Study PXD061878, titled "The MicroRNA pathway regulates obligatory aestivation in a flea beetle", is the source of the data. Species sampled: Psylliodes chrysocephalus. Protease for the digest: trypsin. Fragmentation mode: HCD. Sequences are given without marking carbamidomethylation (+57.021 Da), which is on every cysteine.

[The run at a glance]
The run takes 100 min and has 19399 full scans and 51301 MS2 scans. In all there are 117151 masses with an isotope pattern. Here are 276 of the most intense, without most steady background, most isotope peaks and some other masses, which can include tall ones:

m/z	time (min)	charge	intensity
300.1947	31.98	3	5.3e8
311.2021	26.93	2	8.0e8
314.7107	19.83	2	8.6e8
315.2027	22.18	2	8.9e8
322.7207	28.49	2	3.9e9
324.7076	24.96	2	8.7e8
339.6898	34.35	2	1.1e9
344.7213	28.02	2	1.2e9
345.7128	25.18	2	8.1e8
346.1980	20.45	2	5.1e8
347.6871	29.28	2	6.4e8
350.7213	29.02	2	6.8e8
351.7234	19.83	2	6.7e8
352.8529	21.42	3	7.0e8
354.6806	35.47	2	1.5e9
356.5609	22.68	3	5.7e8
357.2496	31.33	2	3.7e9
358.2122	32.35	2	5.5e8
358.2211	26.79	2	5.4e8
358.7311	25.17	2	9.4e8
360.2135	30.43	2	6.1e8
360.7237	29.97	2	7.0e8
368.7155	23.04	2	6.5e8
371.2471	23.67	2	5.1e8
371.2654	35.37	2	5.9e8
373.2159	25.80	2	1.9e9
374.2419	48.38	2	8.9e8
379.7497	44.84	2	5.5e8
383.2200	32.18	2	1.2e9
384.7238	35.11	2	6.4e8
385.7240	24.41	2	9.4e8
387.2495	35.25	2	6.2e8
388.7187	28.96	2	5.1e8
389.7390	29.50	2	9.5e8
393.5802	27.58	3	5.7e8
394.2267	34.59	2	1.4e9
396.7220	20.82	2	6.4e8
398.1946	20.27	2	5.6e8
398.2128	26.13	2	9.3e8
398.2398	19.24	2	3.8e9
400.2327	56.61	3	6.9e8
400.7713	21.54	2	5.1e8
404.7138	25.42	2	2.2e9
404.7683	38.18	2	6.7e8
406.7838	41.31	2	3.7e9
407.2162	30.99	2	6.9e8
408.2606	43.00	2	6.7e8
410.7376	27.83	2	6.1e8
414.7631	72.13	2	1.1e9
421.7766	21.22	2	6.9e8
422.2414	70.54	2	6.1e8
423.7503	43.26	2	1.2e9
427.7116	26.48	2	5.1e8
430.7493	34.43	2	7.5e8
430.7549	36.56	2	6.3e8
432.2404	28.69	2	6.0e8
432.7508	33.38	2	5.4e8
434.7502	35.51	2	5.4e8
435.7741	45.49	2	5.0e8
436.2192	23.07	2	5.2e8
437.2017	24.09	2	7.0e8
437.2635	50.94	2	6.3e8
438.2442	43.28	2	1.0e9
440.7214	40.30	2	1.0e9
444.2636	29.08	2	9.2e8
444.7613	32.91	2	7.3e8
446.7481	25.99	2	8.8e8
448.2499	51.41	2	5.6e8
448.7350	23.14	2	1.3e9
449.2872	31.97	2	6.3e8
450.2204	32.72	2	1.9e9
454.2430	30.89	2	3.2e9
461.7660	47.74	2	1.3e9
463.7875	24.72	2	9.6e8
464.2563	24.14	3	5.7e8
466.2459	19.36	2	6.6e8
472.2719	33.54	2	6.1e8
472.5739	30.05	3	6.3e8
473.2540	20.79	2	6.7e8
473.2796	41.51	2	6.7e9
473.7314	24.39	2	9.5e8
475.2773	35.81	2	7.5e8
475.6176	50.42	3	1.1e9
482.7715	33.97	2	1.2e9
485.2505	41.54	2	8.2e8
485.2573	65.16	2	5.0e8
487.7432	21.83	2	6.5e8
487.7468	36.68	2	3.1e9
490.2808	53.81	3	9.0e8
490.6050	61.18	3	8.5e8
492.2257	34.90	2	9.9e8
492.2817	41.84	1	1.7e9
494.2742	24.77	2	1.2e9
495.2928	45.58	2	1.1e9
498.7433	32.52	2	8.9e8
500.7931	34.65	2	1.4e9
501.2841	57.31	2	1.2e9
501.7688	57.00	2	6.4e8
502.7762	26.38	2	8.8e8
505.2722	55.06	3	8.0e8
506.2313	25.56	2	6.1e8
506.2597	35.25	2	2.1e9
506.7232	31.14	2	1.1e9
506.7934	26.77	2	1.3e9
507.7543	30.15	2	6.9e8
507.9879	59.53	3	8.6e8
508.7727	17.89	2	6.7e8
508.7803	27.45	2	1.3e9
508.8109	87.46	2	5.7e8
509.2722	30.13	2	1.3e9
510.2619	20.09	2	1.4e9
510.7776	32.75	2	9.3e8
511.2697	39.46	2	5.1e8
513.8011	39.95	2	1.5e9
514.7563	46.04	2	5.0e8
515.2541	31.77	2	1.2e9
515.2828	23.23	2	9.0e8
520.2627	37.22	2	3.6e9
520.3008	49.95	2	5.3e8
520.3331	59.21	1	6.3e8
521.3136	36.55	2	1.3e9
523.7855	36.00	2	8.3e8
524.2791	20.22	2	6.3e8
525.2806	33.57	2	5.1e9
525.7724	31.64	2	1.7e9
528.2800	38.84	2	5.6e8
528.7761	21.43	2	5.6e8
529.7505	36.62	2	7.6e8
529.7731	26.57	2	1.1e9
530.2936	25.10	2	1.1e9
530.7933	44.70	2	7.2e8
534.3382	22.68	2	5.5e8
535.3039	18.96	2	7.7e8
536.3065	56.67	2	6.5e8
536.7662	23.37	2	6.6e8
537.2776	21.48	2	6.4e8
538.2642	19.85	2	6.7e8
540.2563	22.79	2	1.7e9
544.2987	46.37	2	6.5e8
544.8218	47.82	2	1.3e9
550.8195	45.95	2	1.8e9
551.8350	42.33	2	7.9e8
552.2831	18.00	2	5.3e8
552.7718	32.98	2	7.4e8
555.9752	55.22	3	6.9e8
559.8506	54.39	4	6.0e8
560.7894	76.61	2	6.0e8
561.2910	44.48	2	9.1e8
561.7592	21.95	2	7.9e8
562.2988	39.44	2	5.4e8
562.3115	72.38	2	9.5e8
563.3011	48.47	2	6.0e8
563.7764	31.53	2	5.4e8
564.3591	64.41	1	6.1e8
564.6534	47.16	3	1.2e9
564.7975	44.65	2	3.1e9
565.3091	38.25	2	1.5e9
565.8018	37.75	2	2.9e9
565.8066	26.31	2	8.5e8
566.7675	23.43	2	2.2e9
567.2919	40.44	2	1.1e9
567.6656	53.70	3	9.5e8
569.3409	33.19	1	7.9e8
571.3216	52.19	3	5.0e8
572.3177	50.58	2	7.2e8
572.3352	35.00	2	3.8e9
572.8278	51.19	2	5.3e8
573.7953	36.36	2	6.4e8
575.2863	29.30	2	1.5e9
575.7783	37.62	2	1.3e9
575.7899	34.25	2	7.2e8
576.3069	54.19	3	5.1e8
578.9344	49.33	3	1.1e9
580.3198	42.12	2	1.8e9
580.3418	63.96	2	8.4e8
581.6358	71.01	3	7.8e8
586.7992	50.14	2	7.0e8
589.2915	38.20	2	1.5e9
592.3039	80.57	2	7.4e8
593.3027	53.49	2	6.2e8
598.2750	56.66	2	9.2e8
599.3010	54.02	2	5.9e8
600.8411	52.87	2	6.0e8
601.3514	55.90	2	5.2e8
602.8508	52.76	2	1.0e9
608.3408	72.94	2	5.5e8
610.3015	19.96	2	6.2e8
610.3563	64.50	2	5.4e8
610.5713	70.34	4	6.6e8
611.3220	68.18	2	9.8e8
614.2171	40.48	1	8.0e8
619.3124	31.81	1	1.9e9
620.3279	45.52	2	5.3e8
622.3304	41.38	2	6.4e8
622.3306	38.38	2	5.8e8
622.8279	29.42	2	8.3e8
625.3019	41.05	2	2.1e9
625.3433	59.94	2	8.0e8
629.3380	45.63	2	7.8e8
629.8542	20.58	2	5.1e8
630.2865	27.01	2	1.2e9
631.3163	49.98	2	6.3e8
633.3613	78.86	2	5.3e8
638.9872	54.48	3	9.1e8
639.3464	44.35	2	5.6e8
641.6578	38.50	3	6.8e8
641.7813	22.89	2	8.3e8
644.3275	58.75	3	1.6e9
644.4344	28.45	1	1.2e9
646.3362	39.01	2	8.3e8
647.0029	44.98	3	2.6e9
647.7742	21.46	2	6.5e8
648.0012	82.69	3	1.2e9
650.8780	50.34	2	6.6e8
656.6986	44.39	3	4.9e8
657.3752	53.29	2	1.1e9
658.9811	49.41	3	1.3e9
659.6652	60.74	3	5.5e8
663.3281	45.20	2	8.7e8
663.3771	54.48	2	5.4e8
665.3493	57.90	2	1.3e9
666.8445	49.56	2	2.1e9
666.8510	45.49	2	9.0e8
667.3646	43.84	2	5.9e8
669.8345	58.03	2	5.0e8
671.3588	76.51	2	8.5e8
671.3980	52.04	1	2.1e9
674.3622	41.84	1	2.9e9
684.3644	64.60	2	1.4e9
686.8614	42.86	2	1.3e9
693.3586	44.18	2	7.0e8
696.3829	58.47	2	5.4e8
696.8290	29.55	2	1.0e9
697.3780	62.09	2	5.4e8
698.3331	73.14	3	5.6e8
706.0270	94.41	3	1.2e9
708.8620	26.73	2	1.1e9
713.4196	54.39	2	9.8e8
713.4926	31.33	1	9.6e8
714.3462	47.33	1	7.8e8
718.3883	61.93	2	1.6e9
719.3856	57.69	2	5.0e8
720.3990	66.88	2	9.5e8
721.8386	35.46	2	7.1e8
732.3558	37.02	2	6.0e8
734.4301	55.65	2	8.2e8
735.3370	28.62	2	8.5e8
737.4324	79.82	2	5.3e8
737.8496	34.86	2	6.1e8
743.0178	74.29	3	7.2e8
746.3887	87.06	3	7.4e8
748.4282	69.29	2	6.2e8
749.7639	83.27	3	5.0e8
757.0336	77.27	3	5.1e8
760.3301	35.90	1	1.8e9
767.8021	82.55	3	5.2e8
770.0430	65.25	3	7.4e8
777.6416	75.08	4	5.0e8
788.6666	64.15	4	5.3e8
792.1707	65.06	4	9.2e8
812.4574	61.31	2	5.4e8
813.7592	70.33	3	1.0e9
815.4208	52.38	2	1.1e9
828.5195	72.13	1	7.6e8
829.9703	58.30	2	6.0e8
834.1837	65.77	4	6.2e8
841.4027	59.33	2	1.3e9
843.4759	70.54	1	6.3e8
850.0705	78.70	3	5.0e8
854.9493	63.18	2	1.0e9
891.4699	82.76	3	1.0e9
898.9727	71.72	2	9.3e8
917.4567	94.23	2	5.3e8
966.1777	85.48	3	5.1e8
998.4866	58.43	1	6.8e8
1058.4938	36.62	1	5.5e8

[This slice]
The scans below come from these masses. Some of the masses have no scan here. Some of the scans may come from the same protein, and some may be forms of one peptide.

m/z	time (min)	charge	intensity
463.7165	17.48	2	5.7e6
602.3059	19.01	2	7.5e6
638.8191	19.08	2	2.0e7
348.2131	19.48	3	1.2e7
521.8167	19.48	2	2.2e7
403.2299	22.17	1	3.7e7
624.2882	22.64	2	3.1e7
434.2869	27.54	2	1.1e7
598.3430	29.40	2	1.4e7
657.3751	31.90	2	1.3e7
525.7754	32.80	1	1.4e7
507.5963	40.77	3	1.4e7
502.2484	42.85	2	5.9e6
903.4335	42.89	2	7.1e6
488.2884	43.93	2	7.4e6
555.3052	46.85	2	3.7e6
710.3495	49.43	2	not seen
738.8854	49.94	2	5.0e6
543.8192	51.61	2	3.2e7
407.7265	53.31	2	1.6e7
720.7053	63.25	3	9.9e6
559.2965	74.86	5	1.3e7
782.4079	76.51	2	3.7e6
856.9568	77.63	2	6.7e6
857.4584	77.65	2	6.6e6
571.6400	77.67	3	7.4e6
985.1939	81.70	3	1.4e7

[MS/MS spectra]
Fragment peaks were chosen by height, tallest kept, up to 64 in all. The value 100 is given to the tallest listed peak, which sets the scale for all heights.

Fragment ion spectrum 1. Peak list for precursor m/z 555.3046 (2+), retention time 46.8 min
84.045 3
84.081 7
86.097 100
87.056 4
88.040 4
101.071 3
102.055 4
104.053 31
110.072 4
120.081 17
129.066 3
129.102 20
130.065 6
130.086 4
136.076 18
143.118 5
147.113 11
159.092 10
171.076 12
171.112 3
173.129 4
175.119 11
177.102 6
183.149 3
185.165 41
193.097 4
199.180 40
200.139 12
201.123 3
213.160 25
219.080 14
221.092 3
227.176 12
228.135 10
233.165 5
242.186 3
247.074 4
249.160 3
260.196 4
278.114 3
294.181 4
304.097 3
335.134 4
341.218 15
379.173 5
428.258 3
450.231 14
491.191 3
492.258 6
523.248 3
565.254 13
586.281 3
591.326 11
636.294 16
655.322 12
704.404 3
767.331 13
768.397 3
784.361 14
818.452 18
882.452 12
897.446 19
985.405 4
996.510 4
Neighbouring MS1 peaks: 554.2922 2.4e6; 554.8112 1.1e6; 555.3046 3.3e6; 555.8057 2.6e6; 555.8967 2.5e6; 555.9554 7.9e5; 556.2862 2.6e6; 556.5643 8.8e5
Best hit: IVIFNNDFK
Match confidence: very strong, 99%
Could also be: none
Source protein: Carboxypeptidase Q (PSYICH_LOCUS13854, A0A9P0DAK0)
Peak assignments:
ion	m/z
imm. K-NH3	84.081
imm. L/I	86.097
imm. N	87.056
imm. D	88.040
imm. F	120.081
y1-H2O	129.102
y1-NH3	130.086
y1	147.113
a2	185.165
b2	213.160
y2	294.181
int FNND	491.191
y4	523.248
y6-NH3	767.331
y6	784.361
y7	897.446
y8	996.510

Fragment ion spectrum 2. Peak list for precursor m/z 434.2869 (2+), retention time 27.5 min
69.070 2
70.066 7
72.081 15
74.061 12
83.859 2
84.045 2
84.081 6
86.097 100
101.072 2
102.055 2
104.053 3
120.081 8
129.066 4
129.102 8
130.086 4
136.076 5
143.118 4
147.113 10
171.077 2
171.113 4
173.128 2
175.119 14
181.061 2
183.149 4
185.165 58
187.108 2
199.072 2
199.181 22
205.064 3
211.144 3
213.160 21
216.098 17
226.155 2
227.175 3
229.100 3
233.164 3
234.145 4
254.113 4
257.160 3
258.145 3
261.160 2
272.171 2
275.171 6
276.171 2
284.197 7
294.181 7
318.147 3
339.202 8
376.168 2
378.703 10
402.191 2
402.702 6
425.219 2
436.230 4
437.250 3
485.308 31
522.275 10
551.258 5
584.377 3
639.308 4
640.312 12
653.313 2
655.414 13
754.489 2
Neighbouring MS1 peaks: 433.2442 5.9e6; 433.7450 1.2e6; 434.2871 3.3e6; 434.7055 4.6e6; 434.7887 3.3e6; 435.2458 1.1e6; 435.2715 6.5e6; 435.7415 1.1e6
Best hit: IVAVPLQK
Match confidence: very strong, 99%
Could also be: none
Source protein: Plexin domain-containing protein 2 (PSYICH_LOCUS9013, A0A9P0GB97)
Peak assignments:
ion	m/z
imm. P	70.066
imm. V	72.081
imm. Q-NH3	84.045
imm. K-NH3	84.081
imm. L/I	86.097
imm. Q	101.072
y1-H2O	129.102
y1-NH3	130.086
int VA-CO	143.118
y1	147.113
int VA	171.113
int PL-CO	183.149
a2	185.165
int PL	211.144
b2	213.160
y2-H2O	257.160
y2-NH3	258.145
y2	275.171
b3	284.197
int PLQ	339.202
y4	485.308
y5	584.377
y6	655.414
y7	754.489

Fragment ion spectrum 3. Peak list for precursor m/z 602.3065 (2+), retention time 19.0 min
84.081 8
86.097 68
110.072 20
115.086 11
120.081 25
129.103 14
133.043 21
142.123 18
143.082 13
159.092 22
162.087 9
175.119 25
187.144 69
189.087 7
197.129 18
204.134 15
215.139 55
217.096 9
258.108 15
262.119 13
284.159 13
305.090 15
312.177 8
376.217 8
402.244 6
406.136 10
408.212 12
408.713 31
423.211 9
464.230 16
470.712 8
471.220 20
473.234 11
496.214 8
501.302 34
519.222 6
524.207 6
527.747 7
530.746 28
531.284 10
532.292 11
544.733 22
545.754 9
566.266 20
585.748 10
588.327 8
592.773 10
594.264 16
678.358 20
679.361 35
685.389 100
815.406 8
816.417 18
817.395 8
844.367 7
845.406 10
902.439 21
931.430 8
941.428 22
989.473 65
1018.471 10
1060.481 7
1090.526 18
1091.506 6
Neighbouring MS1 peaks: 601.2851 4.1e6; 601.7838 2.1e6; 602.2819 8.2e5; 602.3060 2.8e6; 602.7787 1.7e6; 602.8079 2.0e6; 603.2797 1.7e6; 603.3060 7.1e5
Best hit: ITSGCPSPSLGK
Match confidence: very strong, 99%
Could also be: none
Source protein: Aminomethyltransferase (PSYICH_LOCUS4808, A0A9P0CNX5)
Peak assignments:
ion	m/z
imm. K-NH3	84.081
imm. L/I	86.097
y1-H2O	129.103
imm. C(cam)	133.043
a2	187.144
int TS	189.087
b2-H2O	197.129
y2	204.134
b2	215.139
b3-H2O	284.159
int SGC	305.090
int TSGC	406.136
y8²⁺	423.211
y5	501.302
b5	519.222
y6	588.327
y7	685.389
y8	845.406
y9	902.439
y10	989.473
y11	1090.526
Looks chimeric with: AADEHFENLR (2+), giving b2 143.082, y1 175.119, b3 258.108, y3 402.244, b5 524.207, y4 531.284, y5 678.358

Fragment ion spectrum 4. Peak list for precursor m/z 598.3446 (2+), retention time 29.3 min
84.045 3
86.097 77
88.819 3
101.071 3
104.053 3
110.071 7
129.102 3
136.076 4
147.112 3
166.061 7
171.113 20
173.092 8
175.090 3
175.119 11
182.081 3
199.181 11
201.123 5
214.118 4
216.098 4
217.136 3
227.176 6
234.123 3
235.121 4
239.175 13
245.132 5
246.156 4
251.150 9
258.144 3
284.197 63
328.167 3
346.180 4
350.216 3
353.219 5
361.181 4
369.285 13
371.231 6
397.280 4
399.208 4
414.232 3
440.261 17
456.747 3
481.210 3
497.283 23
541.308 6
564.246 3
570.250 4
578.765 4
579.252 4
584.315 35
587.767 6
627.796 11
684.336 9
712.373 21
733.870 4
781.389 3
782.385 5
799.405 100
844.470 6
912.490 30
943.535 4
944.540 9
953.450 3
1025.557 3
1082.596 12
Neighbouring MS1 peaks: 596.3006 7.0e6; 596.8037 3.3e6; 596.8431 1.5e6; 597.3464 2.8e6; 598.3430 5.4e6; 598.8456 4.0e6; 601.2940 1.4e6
Best hit: IGLISQSGPPAR
Match confidence: very strong, 99%
Could also be: none
Source protein: Aminomethyltransferase (PSYICH_LOCUS4808, A0A9P0CNX5)
Peak assignments:
ion	m/z
imm. Q-NH3	84.045
imm. L/I	86.097
imm. Q	101.071
b2	171.113
y1	175.119
int LI-CO	199.181
int IS	201.123
int SQ	216.098
int LI	227.176
y2	246.156
b3	284.197
a4	369.285
int GLIS	371.231
b4	397.280
y4	440.261
y9²⁺	456.747
y5	497.283
y6	584.315
y7	712.373
y8-H2O	781.389
y8-NH3	782.385
y8	799.405
y9	912.490
y11	1082.596

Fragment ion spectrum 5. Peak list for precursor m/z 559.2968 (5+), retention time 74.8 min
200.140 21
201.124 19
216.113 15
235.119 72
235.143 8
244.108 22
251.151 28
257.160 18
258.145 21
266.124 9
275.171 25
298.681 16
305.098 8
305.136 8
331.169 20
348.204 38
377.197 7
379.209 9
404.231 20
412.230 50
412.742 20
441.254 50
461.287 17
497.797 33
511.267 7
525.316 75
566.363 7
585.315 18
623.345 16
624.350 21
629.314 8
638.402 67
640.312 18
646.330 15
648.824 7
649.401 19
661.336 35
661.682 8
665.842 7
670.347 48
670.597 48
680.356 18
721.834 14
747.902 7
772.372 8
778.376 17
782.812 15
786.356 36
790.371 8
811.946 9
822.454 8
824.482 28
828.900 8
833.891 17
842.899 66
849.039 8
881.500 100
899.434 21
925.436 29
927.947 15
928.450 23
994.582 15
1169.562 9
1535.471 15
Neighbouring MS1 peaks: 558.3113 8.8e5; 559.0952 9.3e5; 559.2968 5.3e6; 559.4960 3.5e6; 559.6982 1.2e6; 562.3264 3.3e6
Best hit: no reliable match

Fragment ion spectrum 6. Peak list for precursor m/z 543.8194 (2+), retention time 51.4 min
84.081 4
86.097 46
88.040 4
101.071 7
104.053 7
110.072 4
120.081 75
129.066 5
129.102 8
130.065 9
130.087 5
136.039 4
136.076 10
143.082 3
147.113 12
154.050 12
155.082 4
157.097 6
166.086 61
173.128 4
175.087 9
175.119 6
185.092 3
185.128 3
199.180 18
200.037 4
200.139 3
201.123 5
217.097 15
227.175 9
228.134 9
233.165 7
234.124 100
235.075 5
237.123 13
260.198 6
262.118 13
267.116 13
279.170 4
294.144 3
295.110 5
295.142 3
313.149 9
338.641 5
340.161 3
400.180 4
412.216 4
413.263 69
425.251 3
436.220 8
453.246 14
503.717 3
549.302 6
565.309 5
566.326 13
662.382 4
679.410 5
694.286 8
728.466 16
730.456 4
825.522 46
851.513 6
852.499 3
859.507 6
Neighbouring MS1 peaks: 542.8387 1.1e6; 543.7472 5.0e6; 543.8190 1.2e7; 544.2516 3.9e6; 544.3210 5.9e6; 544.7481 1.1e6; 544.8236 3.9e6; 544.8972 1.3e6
Best hit: NFPGANLILK
Match confidence: strong, 90%
Could also be: none
Source protein: Aminomethyltransferase (PSYICH_LOCUS4808, A0A9P0CNX5)
Peak assignments:
ion	m/z
imm. K-NH3	84.081
imm. L/I	86.097
int GA-CO	101.071
imm. F	120.081
int GA	129.066
y1-H2O	129.102
y1-NH3	130.087
y1	147.113
int PG	155.082
int LI-CO	199.180
int NL-CO	200.139
int LI	227.175
int NL	228.134
a2	234.124
y2	260.198
b2	262.118
int PGAN	340.161
y8²⁺	413.263
int PGANL	453.246
int PGANLI	566.326
y7	728.466
y8	825.522

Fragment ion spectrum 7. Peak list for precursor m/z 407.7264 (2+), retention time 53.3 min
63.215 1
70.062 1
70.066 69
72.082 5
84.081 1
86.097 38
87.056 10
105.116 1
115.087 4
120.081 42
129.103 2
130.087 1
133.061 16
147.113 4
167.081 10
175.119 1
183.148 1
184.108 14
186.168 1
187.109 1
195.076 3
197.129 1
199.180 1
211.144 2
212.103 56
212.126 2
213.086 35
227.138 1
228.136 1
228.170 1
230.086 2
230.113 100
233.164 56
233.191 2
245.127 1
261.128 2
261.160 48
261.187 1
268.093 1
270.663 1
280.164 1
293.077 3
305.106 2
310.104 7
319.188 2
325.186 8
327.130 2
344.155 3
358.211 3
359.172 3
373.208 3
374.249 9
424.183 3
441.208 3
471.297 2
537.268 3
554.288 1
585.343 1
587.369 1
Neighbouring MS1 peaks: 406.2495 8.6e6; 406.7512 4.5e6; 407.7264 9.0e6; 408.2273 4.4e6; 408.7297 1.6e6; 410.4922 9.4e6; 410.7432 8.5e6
Best hit: FILPNPN
Match confidence: strong, 95%
Could also be: none
Source protein: MD-2-related lipid-recognition domain-containing protein (PSYICH_LOCUS3732, A0A9P0G5H9)
Peak assignments:
ion	m/z
imm. P	70.066
imm. L/I	86.097
imm. N	87.056
imm. F	120.081
y1	133.061
int LP-CO	183.148
int LP	211.144
y2-H2O	212.103
y2-NH3	213.086
y2	230.113
a2	233.164
b2	261.160
int LPN	325.186
y3-NH3	327.130
y3	344.155
b3	374.249
y4-NH3	424.183
y4	441.208
b4	471.297
y5-NH3	537.268
y5	554.288
b5	585.343

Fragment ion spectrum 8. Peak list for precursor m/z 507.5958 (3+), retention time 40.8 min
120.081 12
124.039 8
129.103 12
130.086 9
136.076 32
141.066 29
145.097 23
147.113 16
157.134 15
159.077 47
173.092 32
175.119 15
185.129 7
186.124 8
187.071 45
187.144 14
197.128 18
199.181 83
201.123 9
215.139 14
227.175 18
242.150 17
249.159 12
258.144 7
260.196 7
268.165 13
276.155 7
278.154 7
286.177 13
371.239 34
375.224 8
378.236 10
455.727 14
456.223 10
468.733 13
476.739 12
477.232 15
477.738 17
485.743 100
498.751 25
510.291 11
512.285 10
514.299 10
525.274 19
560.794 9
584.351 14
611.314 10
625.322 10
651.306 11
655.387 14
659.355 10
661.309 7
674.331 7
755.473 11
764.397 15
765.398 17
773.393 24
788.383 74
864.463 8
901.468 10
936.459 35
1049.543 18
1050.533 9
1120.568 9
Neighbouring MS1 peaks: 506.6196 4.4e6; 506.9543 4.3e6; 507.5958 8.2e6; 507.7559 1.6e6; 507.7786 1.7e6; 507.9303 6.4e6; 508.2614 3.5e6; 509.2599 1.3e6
Best hit: GEITALYNFHVEK
Match confidence: very strong, 99%
Could also be: none
Source protein: Aminomethyltransferase (PSYICH_LOCUS4808, A0A9P0CNX5)
Peak assignments:
ion	m/z
imm. F	120.081
y1-H2O	129.103
y1-NH3	130.086
imm. Y	136.076
y1	147.113
a2	159.077
b2	187.071
y2-H2O	258.144
int ITA-H2O	268.165
y2	276.155
int ITA	286.177
y3	375.224
y7²⁺	468.733
y4	512.285
y8²⁺	525.274
y9²⁺	560.794
y10²⁺	611.314
y5	659.355
y6	773.393
y7	936.459
y8	1049.543
Looks chimeric with: VADHIDLVANVPVR (3+), giving y1 175.119, y3 371.239, y5 584.351, b6 651.306, y6 655.387, b7 764.397

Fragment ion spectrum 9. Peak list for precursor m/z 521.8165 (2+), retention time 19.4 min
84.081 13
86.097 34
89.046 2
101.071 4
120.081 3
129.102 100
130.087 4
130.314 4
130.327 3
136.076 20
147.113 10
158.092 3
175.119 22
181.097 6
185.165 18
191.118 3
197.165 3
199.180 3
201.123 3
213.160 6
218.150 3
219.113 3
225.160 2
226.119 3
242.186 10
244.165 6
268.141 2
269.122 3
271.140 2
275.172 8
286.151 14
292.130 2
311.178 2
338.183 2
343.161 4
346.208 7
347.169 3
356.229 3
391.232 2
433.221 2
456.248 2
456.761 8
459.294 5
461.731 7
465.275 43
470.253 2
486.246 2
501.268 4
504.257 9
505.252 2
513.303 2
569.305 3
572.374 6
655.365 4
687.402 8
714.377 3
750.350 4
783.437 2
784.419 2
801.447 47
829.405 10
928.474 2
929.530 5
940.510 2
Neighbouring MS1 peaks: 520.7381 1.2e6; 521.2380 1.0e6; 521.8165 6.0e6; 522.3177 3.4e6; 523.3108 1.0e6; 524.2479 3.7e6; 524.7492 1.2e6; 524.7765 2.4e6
Best hit: KILNDLQAK
Match confidence: moderate, 80%
Could also be: IKLNDLQAK, very weak, 10%; KINLDLQAK, very weak, 10%
The peaks leave doubt about the order of one residue pair.
Source protein: Uncharacterized protein (PSYICH_LOCUS15556, A0A9P0DBP1), if the peptide is right
Peak assignments (best match):
ion	m/z
imm. K-NH3	84.081
imm. L/I	86.097
imm. Q	101.071
y1-H2O	129.102
y1-NH3	130.087
y1	147.113
y2-NH3	201.123
y2	218.150
b2-NH3	225.160
b2	242.186
int LND	343.161
y3	346.208
int ILND	456.248
y4	459.294
p-NH3²⁺	513.303
y7-H2O	783.437
y7-NH3	784.419
y7	801.447
Looks chimeric with: LVDGGVGPEAK (2+), giving b2 213.160, y5 501.268, y8 714.377, y9 829.405, y10 928.474

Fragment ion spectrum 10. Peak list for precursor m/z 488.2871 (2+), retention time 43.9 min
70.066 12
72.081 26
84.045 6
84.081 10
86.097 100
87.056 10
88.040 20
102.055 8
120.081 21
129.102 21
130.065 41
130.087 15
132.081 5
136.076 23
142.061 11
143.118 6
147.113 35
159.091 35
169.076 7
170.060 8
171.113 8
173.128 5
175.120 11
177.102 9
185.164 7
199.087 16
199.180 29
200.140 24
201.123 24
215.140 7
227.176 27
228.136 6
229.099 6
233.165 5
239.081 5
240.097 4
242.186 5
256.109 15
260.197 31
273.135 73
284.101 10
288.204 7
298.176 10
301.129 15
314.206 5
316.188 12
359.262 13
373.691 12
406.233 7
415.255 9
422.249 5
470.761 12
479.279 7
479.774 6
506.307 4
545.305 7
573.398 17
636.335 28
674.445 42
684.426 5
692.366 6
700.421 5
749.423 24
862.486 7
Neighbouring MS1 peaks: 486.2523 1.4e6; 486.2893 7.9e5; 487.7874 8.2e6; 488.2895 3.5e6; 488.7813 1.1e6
Best hit: NWTTIVLK selected as M+1
Match confidence: very strong, 99%
Could also be: none
Source protein: Plexin domain-containing protein 2 (PSYICH_LOCUS9013, A0A9P0GB97)
Peak assignments:
ion	m/z
imm. V	72.081
imm. K-NH3	84.081
imm. L/I	86.097
a1	87.056
y1-H2O	129.102
y1-NH3	130.087
y1	147.113
imm. W	159.091
int TI	215.140
y2-H2O	242.186
y2	260.197
a2	273.135
b2-NH3	284.101
int TTI-H2O	298.176
b2	301.129
int TIV	314.206
int TTI	316.188
y3	359.262
int TTIV	415.255
y7-NH3²⁺	422.249
y5	573.398
y6	674.445

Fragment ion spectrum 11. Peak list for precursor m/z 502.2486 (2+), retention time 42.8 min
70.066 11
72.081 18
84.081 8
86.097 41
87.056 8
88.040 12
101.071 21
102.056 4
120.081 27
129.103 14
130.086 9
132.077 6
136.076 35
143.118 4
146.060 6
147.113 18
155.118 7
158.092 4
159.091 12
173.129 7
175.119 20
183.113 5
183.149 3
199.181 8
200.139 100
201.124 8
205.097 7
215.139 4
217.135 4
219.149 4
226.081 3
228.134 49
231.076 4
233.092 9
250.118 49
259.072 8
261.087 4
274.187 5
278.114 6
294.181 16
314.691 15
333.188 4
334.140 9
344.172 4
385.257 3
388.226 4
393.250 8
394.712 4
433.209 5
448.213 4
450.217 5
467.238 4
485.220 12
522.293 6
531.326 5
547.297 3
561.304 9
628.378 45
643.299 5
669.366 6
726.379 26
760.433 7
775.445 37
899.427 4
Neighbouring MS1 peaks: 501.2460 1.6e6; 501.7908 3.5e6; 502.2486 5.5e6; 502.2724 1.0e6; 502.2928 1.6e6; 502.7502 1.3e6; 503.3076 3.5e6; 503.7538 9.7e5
Best hit: NYGFEVFK
Match confidence: very strong, 99%
Could also be: none
Source protein: Inositol-tetrakisphosphate 1-kinase (PSYICH_LOCUS12917, A0A9P0GDB1)
Peak assignments:
ion	m/z
imm. V	72.081
imm. K-NH3	84.081
a1	87.056
imm. E	102.056
imm. F	120.081
y1-H2O	129.103
y1-NH3	130.086
imm. Y	136.076
y1	147.113
a2	250.118
b2-NH3	261.087
b2	278.114
y2	294.181
int GFE	334.140
y3	393.250
int GFEV	433.209
y4	522.293
y5	669.366
y6	726.379

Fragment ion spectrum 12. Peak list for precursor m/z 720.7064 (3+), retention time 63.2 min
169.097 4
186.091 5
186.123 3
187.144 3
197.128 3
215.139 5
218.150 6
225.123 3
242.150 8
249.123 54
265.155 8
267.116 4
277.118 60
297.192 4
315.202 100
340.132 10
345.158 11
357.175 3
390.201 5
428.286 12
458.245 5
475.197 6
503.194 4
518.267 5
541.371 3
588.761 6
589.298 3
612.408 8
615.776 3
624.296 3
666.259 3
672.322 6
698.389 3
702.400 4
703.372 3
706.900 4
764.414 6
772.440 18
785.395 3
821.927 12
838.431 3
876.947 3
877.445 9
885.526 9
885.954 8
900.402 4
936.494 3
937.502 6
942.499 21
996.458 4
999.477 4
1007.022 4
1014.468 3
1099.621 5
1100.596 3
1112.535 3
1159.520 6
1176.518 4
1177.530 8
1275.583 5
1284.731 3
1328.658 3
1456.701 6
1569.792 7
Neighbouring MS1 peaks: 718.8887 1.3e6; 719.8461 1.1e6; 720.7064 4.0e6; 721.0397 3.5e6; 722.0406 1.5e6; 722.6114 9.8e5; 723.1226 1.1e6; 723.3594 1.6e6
Best hit: FELQDDQGKDVICALIPAK
Match confidence: very strong, 99%
Could also be: none
Source protein: MD-2-related lipid-recognition domain-containing protein (PSYICH_LOCUS3732, A0A9P0G5H9)
Peak assignments:
ion	m/z
int PA	169.097
int GK	186.123
y2	218.150
int LQ	242.150
a2	249.123
b2	277.118
y3-H2O	297.192
y3	315.202
int ICA	345.158
int LQD	357.175
b3	390.201
y4	428.286
int ICAL	458.245
y5	541.371
b10²⁺	588.761
y6	612.408
y13-NH3²⁺	698.389
y13²⁺	706.900
y14²⁺	764.414
y7	772.440
y15²⁺	821.927
y16-H2O²⁺	876.947
y16-NH3²⁺	877.445
y8	885.526
y16²⁺	885.954
y17²⁺	942.499
y18²⁺	1007.022
y10	1099.621
b10	1176.518
b11	1275.583
y12	1284.731

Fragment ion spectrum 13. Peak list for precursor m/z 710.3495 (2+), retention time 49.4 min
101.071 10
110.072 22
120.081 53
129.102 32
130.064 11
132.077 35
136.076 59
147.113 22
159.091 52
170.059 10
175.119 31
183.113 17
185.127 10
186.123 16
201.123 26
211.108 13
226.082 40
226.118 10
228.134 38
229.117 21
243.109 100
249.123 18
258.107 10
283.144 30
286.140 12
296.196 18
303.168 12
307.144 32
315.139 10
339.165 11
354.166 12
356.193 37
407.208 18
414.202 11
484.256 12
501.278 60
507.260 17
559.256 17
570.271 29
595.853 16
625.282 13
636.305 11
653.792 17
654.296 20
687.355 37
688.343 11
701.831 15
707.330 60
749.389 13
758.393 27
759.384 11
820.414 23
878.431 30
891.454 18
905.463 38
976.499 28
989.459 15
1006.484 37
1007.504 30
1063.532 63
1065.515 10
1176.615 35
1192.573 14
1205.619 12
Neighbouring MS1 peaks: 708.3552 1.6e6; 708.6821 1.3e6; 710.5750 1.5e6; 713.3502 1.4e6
Best hit: LNWQELETVCK
Match confidence: very strong, 99%
Could also be: none
Source protein: Inositol-tetrakisphosphate 1-kinase (PSYICH_LOCUS12917, A0A9P0GDB1)
Peak assignments:
ion	m/z
imm. Q	101.071
y1-H2O	129.102
y1	147.113
imm. W	159.091
b2-NH3	211.108
b2	228.134
y2	307.144
y4	507.260
y5	636.305
b5-NH3	654.296
p-NH3²⁺	701.831
y6	749.389
y7	878.431
y8-NH3	989.459
y8	1006.484
y9	1192.573

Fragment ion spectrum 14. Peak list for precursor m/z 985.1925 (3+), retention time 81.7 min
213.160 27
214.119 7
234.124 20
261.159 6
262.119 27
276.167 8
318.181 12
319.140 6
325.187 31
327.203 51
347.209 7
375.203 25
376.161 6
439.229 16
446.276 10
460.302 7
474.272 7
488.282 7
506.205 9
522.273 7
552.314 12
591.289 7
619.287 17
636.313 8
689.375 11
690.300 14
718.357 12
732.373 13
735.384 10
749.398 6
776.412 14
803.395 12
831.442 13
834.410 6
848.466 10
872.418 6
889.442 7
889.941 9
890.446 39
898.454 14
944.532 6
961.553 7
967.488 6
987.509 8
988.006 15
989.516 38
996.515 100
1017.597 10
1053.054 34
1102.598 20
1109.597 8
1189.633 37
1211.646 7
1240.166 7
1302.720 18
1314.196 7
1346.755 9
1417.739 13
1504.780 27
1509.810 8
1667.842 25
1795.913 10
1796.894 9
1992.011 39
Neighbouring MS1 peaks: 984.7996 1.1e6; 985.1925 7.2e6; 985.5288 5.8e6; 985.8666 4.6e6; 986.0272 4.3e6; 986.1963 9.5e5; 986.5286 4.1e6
Best hit: IVNFGGFLLPVQYSDLSIVNSHLYTR selected as M+1
Match confidence: very strong, 99%
Could also be: none
Source protein: Aminomethyltransferase (PSYICH_LOCUS4808, A0A9P0CNX5)
Peak assignments:
ion	m/z
b2	213.160
int VN	214.119
int NF-CO	234.124
int FL	261.159
int NF	262.119
y2	276.167
int GFL	318.181
int NFG	319.140
int PVQ	325.187
b3	327.203
int GGFL	375.203
int NFGG	376.161
y3	439.229
a4	446.276
b4	474.272
y4	552.314
y5	689.375
b7-NH3	718.357
b7	735.384
y6	776.412
b8-NH3	831.442
b8	848.466
y15-H2O²⁺	889.442
y15-NH3²⁺	889.941
y7	890.446
y15²⁺	898.454
b9-NH3	944.532
b9	961.553
y17-H2O²⁺	987.509
y17-NH3²⁺	988.006
y8	989.516
y17²⁺	996.515
y18²⁺	1053.054
y9	1102.598
y19²⁺	1109.597
y10	1189.633
y21²⁺	1211.646
y22²⁺	1240.166
y11	1302.720
y12	1417.739
y13	1504.780
y14	1667.842
y15	1795.913
y17	1992.011

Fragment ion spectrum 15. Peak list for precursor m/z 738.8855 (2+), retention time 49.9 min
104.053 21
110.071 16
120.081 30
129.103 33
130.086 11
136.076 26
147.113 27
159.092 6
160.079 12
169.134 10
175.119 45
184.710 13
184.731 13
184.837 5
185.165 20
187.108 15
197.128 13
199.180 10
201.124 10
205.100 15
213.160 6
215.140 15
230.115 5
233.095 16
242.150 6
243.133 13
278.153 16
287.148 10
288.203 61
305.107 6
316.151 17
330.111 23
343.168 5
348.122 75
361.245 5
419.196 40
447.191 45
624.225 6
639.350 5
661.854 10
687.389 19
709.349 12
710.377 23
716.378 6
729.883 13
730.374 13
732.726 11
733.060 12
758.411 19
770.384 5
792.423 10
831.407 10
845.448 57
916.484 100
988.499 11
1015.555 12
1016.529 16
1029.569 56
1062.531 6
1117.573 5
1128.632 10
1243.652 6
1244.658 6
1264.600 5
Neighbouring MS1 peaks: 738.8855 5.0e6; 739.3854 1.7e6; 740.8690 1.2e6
Best hit: MTDVIASANLGDIR selected as M+1
Match confidence: very strong, 99%
Could also be: none
Source protein: Inositol-tetrakisphosphate 1-kinase (PSYICH_LOCUS12917, A0A9P0GDB1)
Peak assignments:
ion	m/z
imm. M	104.053
y1	175.119
int VI-CO	185.165
a2	205.100
int VI	213.160
int ASA	230.115
b2	233.095
y2	288.203
int TDV	316.151
b3-H2O	330.111
b3	348.122
a4	419.196
b4	447.191
y7	758.411
y8	845.448
y9	916.484
y10	1029.569
y11	1128.632

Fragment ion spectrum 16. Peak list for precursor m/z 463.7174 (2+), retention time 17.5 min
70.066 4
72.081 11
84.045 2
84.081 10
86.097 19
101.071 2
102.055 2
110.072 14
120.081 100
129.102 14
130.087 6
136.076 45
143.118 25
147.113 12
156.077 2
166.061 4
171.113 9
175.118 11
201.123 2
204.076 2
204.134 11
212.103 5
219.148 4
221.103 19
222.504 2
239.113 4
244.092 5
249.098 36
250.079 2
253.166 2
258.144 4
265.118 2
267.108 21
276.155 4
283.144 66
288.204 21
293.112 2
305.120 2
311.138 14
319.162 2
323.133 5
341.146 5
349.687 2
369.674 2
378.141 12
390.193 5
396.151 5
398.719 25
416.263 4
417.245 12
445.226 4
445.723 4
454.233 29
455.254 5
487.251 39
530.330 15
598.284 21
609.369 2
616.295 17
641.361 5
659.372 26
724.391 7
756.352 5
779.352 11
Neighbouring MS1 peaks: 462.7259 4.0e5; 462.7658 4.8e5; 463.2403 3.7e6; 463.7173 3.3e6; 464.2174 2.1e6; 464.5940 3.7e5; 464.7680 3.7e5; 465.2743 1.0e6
Best hit: FYEPNEK
Match confidence: very strong, 99%
Could also be: none
Source protein: Aminomethyltransferase (PSYICH_LOCUS4808, A0A9P0CNX5)
Peak assignments:
ion	m/z
imm. P	70.066
imm. E-H2O	84.045
imm. K-NH3	84.081
imm. E	102.055
imm. F	120.081
y1-H2O	129.102
y1-NH3	130.087
imm. Y	136.076
y1	147.113
int PN	212.103
int NE	244.092
y2-H2O	258.144
int YE-CO	265.118
y2	276.155
a2	283.144
int YE	293.112
b2	311.138
int EPN-H2O	323.133
int EPN	341.146
y3	390.193
y4	487.251
y5-H2O	598.284
y5	616.295
y6	779.352
Looks chimeric with: EHELELR (2+), giving y1 175.118, b2 267.108, y2 288.204, b3 396.151, y3 417.245, y4 530.330, y5 659.372

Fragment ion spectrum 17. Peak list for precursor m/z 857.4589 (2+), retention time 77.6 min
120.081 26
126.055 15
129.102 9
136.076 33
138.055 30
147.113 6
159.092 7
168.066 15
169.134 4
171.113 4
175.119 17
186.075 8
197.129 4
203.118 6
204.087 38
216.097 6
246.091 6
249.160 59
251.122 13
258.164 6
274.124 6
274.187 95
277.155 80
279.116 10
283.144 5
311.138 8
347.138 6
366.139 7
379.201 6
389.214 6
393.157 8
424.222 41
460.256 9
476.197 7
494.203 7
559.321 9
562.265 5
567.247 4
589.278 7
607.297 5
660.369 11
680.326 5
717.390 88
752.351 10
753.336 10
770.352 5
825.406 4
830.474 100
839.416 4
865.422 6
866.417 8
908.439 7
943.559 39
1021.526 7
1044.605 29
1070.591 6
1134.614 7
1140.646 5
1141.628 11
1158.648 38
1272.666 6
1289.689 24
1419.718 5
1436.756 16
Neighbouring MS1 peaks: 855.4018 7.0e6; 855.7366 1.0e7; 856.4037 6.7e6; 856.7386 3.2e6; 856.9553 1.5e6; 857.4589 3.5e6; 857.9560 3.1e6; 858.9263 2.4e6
Best hit: LYFMNTIIGTVADVR selected as M+1
Match confidence: very strong, 99%
Could also be: none
Source protein: Aminomethyltransferase (PSYICH_LOCUS4808, A0A9P0CNX5)
Peak assignments:
ion	m/z
imm. F	120.081
imm. Y	136.076
int IG	171.113
y1	175.119
int NT	216.097
int MN	246.091
a2	249.160
int FM-CO	251.122
y2	274.187
b2	277.155
int FM	279.116
int YF-CO	283.144
int YF	311.138
int MNT	347.138
y3	389.214
int FMN	393.157
b3	424.222
y4	460.256
y5	559.321
y6	660.369
y7	717.390
b6-H2O	752.351
b6-NH3	753.336
b6	770.352
y8	830.474
b7-H2O	865.422
b7-NH3	866.417
y9	943.559
y10	1044.605
y11-H2O	1140.646
y11-NH3	1141.628
y11	1158.648
y12-NH3	1272.666
y12	1289.689
y13-NH3	1419.718
y13	1436.756

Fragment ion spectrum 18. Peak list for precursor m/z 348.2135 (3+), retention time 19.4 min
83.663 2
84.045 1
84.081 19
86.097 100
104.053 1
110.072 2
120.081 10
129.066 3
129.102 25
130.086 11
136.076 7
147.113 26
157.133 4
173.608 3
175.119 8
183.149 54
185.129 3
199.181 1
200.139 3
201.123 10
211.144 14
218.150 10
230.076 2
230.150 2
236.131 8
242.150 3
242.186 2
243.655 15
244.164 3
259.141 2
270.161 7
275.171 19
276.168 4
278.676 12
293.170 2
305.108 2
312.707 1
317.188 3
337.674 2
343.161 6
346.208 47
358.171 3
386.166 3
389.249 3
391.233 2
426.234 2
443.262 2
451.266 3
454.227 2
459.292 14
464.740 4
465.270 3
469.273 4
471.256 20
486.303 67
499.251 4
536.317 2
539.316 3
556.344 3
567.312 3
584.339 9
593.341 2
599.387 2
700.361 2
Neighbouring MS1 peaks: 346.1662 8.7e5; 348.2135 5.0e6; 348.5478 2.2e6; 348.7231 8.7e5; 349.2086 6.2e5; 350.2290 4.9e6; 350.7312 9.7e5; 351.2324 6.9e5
Best hit: KILNDLQAK
Match confidence: very strong, 99%
Could also be: none
Source protein: Uncharacterized protein (PSYICH_LOCUS15556, A0A9P0DBP1)
Peak assignments:
ion	m/z
imm. Q-NH3	84.045
imm. K-NH3	84.081
imm. L/I	86.097
y1-H2O	129.102
y1-NH3	130.086
y1	147.113
y3²⁺	173.608
y2-H2O	200.139
y2-NH3	201.123
y2	218.150
y4²⁺	230.150
b2	242.186
int LND	343.161
y3	346.208
y4	459.292
a5	556.344
b5-NH3	567.312
b5	584.339

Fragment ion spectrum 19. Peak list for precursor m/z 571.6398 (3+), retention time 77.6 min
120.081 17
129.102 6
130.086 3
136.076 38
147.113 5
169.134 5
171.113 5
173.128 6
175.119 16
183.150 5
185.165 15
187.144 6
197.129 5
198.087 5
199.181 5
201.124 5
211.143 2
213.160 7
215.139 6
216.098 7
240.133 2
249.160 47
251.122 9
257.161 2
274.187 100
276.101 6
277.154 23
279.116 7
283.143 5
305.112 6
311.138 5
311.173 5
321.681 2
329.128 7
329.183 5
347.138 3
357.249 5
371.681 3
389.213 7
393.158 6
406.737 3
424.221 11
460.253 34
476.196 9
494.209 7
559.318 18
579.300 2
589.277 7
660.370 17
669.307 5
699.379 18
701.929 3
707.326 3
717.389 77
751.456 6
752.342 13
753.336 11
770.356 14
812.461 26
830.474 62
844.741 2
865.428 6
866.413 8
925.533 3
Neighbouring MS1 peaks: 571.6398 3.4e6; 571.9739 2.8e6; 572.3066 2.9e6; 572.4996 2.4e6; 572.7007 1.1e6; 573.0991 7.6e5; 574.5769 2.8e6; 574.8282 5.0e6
Best hit: LYFMNTIIGTVADVR
Match confidence: very strong, 99%
Could also be: none
Source protein: Aminomethyltransferase (PSYICH_LOCUS4808, A0A9P0CNX5)
Peak assignments:
ion	m/z
imm. F	120.081
imm. Y	136.076
int IG	171.113
int TV-CO	173.128
y1	175.119
int TI-CO	187.144
int TI-H2O	197.129
int NT-H2O	198.087
int TV	201.124
int TI	215.139
int NT	216.098
a2	249.160
int FM-CO	251.122
y2-NH3	257.161
y2	274.187
b2	277.154
int FM	279.116
int YF-CO	283.143
int YF	311.138
int NTI-H2O	311.173
y6-H2O²⁺	321.681
int MNT-H2O	329.128
int NTI	329.183
int MNT	347.138
y3	389.213
int FMN	393.158
y8-H2O²⁺	406.737
b3	424.221
y4	460.253
int FMNT	494.209
y5	559.318
y6	660.370
b5	669.307
y7-H2O	699.379
y7	717.389
b6-H2O	752.342
b6	770.356
y8-H2O	812.461
y8	830.474
b7-H2O	865.428
b7-NH3	866.413

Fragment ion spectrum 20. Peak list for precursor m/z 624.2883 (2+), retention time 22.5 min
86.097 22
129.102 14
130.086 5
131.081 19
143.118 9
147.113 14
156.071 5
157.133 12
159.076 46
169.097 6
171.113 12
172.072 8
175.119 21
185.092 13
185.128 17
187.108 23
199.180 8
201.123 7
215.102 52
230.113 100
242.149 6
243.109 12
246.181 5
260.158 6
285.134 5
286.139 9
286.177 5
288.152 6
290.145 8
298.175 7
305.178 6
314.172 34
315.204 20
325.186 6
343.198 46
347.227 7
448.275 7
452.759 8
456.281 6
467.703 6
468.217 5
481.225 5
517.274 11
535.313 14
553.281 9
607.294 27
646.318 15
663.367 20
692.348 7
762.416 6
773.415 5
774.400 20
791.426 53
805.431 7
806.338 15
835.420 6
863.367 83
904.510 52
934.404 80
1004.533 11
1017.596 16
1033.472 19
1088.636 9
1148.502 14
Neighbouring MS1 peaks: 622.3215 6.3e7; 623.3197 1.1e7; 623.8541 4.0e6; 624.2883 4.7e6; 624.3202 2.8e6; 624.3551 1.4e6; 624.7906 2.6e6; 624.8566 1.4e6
Best hit: VDVAGCENLDR
Match confidence: very strong, 99%
Could also be: none
Source protein: MD-2-related lipid-recognition domain-containing protein (PSYICH_LOCUS3732, A0A9P0G5H9)
Peak assignments:
ion	m/z
imm. L/I	86.097
y1	175.119
a2	187.108
b2	215.102
int DVA	286.139
a3	286.177
y2	290.145
b3	314.172
y8²⁺	467.703
y4	517.274
y5	646.318
y6	806.338
y7	863.367
y8	934.404
y9	1033.472
y10	1148.502

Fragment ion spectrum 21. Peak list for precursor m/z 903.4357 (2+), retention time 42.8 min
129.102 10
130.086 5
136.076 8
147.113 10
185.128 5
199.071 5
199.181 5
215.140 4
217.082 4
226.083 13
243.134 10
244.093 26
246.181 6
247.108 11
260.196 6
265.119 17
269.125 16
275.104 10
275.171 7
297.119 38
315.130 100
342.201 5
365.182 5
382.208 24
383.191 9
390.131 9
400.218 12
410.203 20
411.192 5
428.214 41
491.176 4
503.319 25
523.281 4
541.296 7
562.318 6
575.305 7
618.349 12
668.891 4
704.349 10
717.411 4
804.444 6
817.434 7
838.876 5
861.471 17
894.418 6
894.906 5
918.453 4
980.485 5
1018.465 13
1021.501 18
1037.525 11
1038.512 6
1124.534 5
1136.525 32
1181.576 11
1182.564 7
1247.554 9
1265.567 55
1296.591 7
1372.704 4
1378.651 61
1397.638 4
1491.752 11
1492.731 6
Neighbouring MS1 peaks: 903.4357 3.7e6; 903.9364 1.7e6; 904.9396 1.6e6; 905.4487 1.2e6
Best hit: ENAIIEDCGSVDGSIVK
Match confidence: very strong, 99%
Could also be: none
Source protein: MD-2-related lipid-recognition domain-containing protein (PSYICH_LOCUS3732, A0A9P0G5H9)
Peak assignments:
ion	m/z
y1-H2O	129.102
y1-NH3	130.086
y1	147.113
int AI	185.128
int IE-CO	215.140
b2-H2O	226.083
int IE	243.134
b2	244.093
y2	246.181
b3-H2O	297.119
b3	315.130
a4	400.218
b4-H2O	410.203
b4	428.214
y5	503.319
b5	541.296
y6	618.349
y7	717.411
y8	804.444
y9	861.471
y10	1021.501
y11	1136.525
y12-H2O	1247.554
y12	1265.567
y13	1378.651

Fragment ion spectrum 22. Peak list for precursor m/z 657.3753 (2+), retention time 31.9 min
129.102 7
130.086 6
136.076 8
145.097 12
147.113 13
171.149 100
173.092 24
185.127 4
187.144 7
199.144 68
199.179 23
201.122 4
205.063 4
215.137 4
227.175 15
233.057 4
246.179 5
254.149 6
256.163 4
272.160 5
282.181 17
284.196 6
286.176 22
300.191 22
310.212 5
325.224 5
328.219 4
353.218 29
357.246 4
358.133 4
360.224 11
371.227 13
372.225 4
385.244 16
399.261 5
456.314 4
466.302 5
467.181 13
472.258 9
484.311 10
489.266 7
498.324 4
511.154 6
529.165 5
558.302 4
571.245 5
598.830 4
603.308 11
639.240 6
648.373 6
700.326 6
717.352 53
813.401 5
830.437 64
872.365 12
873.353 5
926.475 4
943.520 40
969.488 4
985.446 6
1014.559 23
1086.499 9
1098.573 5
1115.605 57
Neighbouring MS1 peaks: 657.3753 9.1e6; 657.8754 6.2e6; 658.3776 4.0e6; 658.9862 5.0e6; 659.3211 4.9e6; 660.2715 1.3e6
Best hit: VVTALLNNENVK
Match confidence: very strong, 99%
Could also be: none
Source protein: Aminomethyltransferase (PSYICH_LOCUS4808, A0A9P0CNX5)
Peak assignments:
ion	m/z
y1-H2O	129.102
y1-NH3	130.086
int TA-CO	145.097
y1	147.113
a2	171.149
int TA	173.092
int AL	185.127
b2	199.144
int LL-CO	199.179
int VT	201.122
int LL	227.175
y2	246.179
int VTA-H2O	254.149
int VTA	272.160
b3-H2O	282.181
int TAL	286.176
b3	300.191
b4-H2O	353.218
int NNE	358.133
y3	360.224
b4	371.227
int VTAL	385.244
int TALL	399.261
a5	456.314
b5-H2O	466.302
y8²⁺	472.258
b5	484.311
y4	489.266
y10²⁺	558.302
y11-H2O²⁺	598.830
y5	603.308
p-H2O²⁺	648.373
y6-NH3	700.326
y6	717.352
y7	830.437
y8	943.520
y9	1014.559
y10-NH3	1098.573
y10	1115.605

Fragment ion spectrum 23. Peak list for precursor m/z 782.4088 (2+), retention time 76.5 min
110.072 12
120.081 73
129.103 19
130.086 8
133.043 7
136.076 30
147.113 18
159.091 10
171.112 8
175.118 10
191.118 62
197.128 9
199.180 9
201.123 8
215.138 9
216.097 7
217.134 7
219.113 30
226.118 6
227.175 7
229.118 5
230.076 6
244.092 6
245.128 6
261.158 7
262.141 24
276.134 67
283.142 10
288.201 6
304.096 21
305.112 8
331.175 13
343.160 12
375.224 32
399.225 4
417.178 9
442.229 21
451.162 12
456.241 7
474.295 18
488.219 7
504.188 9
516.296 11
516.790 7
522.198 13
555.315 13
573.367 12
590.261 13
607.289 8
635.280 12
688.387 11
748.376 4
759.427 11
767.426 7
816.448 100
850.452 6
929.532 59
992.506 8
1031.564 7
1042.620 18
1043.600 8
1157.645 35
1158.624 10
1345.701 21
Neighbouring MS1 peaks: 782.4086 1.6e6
Best hit: AFGMDLLGADVVIDK
Match confidence: very strong, 99%
Could also be: none
Source protein: Inositol-tetrakisphosphate 1-kinase (PSYICH_LOCUS12917, A0A9P0GDB1)
Peak assignments:
ion	m/z
imm. F	120.081
y1-H2O	129.103
y1-NH3	130.086
y1	147.113
int LG	171.112
a2	191.118
int LL-CO	199.180
int DL-CO	201.123
b2	219.113
int LL	227.175
int DL	229.118
int GAD	244.092
y2	262.141
b3	276.134
int GMD	304.096
int GADV	343.160
y3	375.224
int DLLG	399.225
int GMDL	417.178
y4	474.295
b5-H2O	504.188
b5	522.198
y5	573.367
a6	607.289
b6	635.280
y6	688.387
b7	748.376
y7	759.427
y8	816.448
y9	929.532
y10	1042.620
y11	1157.645
y13	1345.701

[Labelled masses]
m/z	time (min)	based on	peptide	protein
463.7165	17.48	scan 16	FYEPNEK	Aminomethyltransferase (A0A9P0CNX5)
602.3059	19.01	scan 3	ITSGCPSPSLGK	Aminomethyltransferase (A0A9P0CNX5)
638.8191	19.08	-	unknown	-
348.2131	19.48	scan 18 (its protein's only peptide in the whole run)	KILNDLQAK	Uncharacterized protein (A0A9P0DBP1) (rests on one peptide)
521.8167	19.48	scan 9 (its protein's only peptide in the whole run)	KILNDLQAK (uncertain)	Uncharacterized protein (A0A9P0DBP1), if the peptide is right (rests on one peptide)
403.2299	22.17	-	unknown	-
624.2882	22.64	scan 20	VDVAGCENLDR	MD-2-related lipid-recognition domain-containing protein (A0A9P0G5H9)
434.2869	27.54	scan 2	IVAVPLQK	Plexin domain-containing protein 2 (A0A9P0GB97)
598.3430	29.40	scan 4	IGLISQSGPPAR	Aminomethyltransferase (A0A9P0CNX5)
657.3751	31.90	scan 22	VVTALLNNENVK	Aminomethyltransferase (A0A9P0CNX5)
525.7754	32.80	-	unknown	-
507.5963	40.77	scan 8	GEITALYNFHVEK	Aminomethyltransferase (A0A9P0CNX5)
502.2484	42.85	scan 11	NYGFEVFK	Inositol-tetrakisphosphate 1-kinase (A0A9P0GDB1)
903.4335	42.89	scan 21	ENAIIEDCGSVDGSIVK	MD-2-related lipid-recognition domain-containing protein (A0A9P0G5H9)
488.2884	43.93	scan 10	NWTTIVLK selected as M+1	Plexin domain-containing protein 2 (A0A9P0GB97)
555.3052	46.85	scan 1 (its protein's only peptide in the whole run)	IVIFNNDFK	Carboxypeptidase Q (A0A9P0DAK0) (rests on one peptide)
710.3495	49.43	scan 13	LNWQELETVCK	Inositol-tetrakisphosphate 1-kinase (A0A9P0GDB1)
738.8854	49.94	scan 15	MTDVIASANLGDIR selected as M+1	Inositol-tetrakisphosphate 1-kinase (A0A9P0GDB1)
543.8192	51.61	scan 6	NFPGANLILK	Aminomethyltransferase (A0A9P0CNX5)
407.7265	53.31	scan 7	FILPNPN	MD-2-related lipid-recognition domain-containing protein (A0A9P0G5H9)
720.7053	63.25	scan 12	FELQDDQGKDVICALIPAK	MD-2-related lipid-recognition domain-containing protein (A0A9P0G5H9)
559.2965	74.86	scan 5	unknown	-
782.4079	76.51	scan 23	AFGMDLLGADVVIDK	Inositol-tetrakisphosphate 1-kinase (A0A9P0GDB1)
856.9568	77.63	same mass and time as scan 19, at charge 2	LYFMNTIIGTVADVR	Aminomethyltransferase (A0A9P0CNX5)
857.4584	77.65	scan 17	LYFMNTIIGTVADVR selected as M+1	Aminomethyltransferase (A0A9P0CNX5)
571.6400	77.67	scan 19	LYFMNTIIGTVADVR	Aminomethyltransferase (A0A9P0CNX5)
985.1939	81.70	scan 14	IVNFGGFLLPVQYSDLSIVNSHLYTR selected as M+1	Aminomethyltransferase (A0A9P0CNX5)

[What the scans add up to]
- Scans 2 and 10: 2 peptides of Plexin domain-containing protein 2 (PSYICH_LOCUS9013, A0A9P0GB97). These scans cover residues 93-100 and 397-404 of its 564 residues.
- Scans 3, 4, 6, 8, 14, 16, 17, 19 and 22: 8 peptides of Aminomethyltransferase (PSYICH_LOCUS4808, A0A9P0CNX5). These scans cover residues 25-37, 41-66, 169-175, 200-214, 241-252, 299-308, 319-330 and 346-357 of its 403 residues.
- Scans 7, 12, 20 and 21: 4 peptides of MD-2-related lipid-recognition domain-containing protein (PSYICH_LOCUS3732, A0A9P0G5H9). These scans cover residues 23-50, 89-95 and 132-150 of its 158 residues.
- Scans 11, 13, 15 and 23: 4 peptides of Inositol-tetrakisphosphate 1-kinase (PSYICH_LOCUS12917, A0A9P0GDB1). These scans cover residues 19-37, 57-70 and 268-282 of its 321 residues.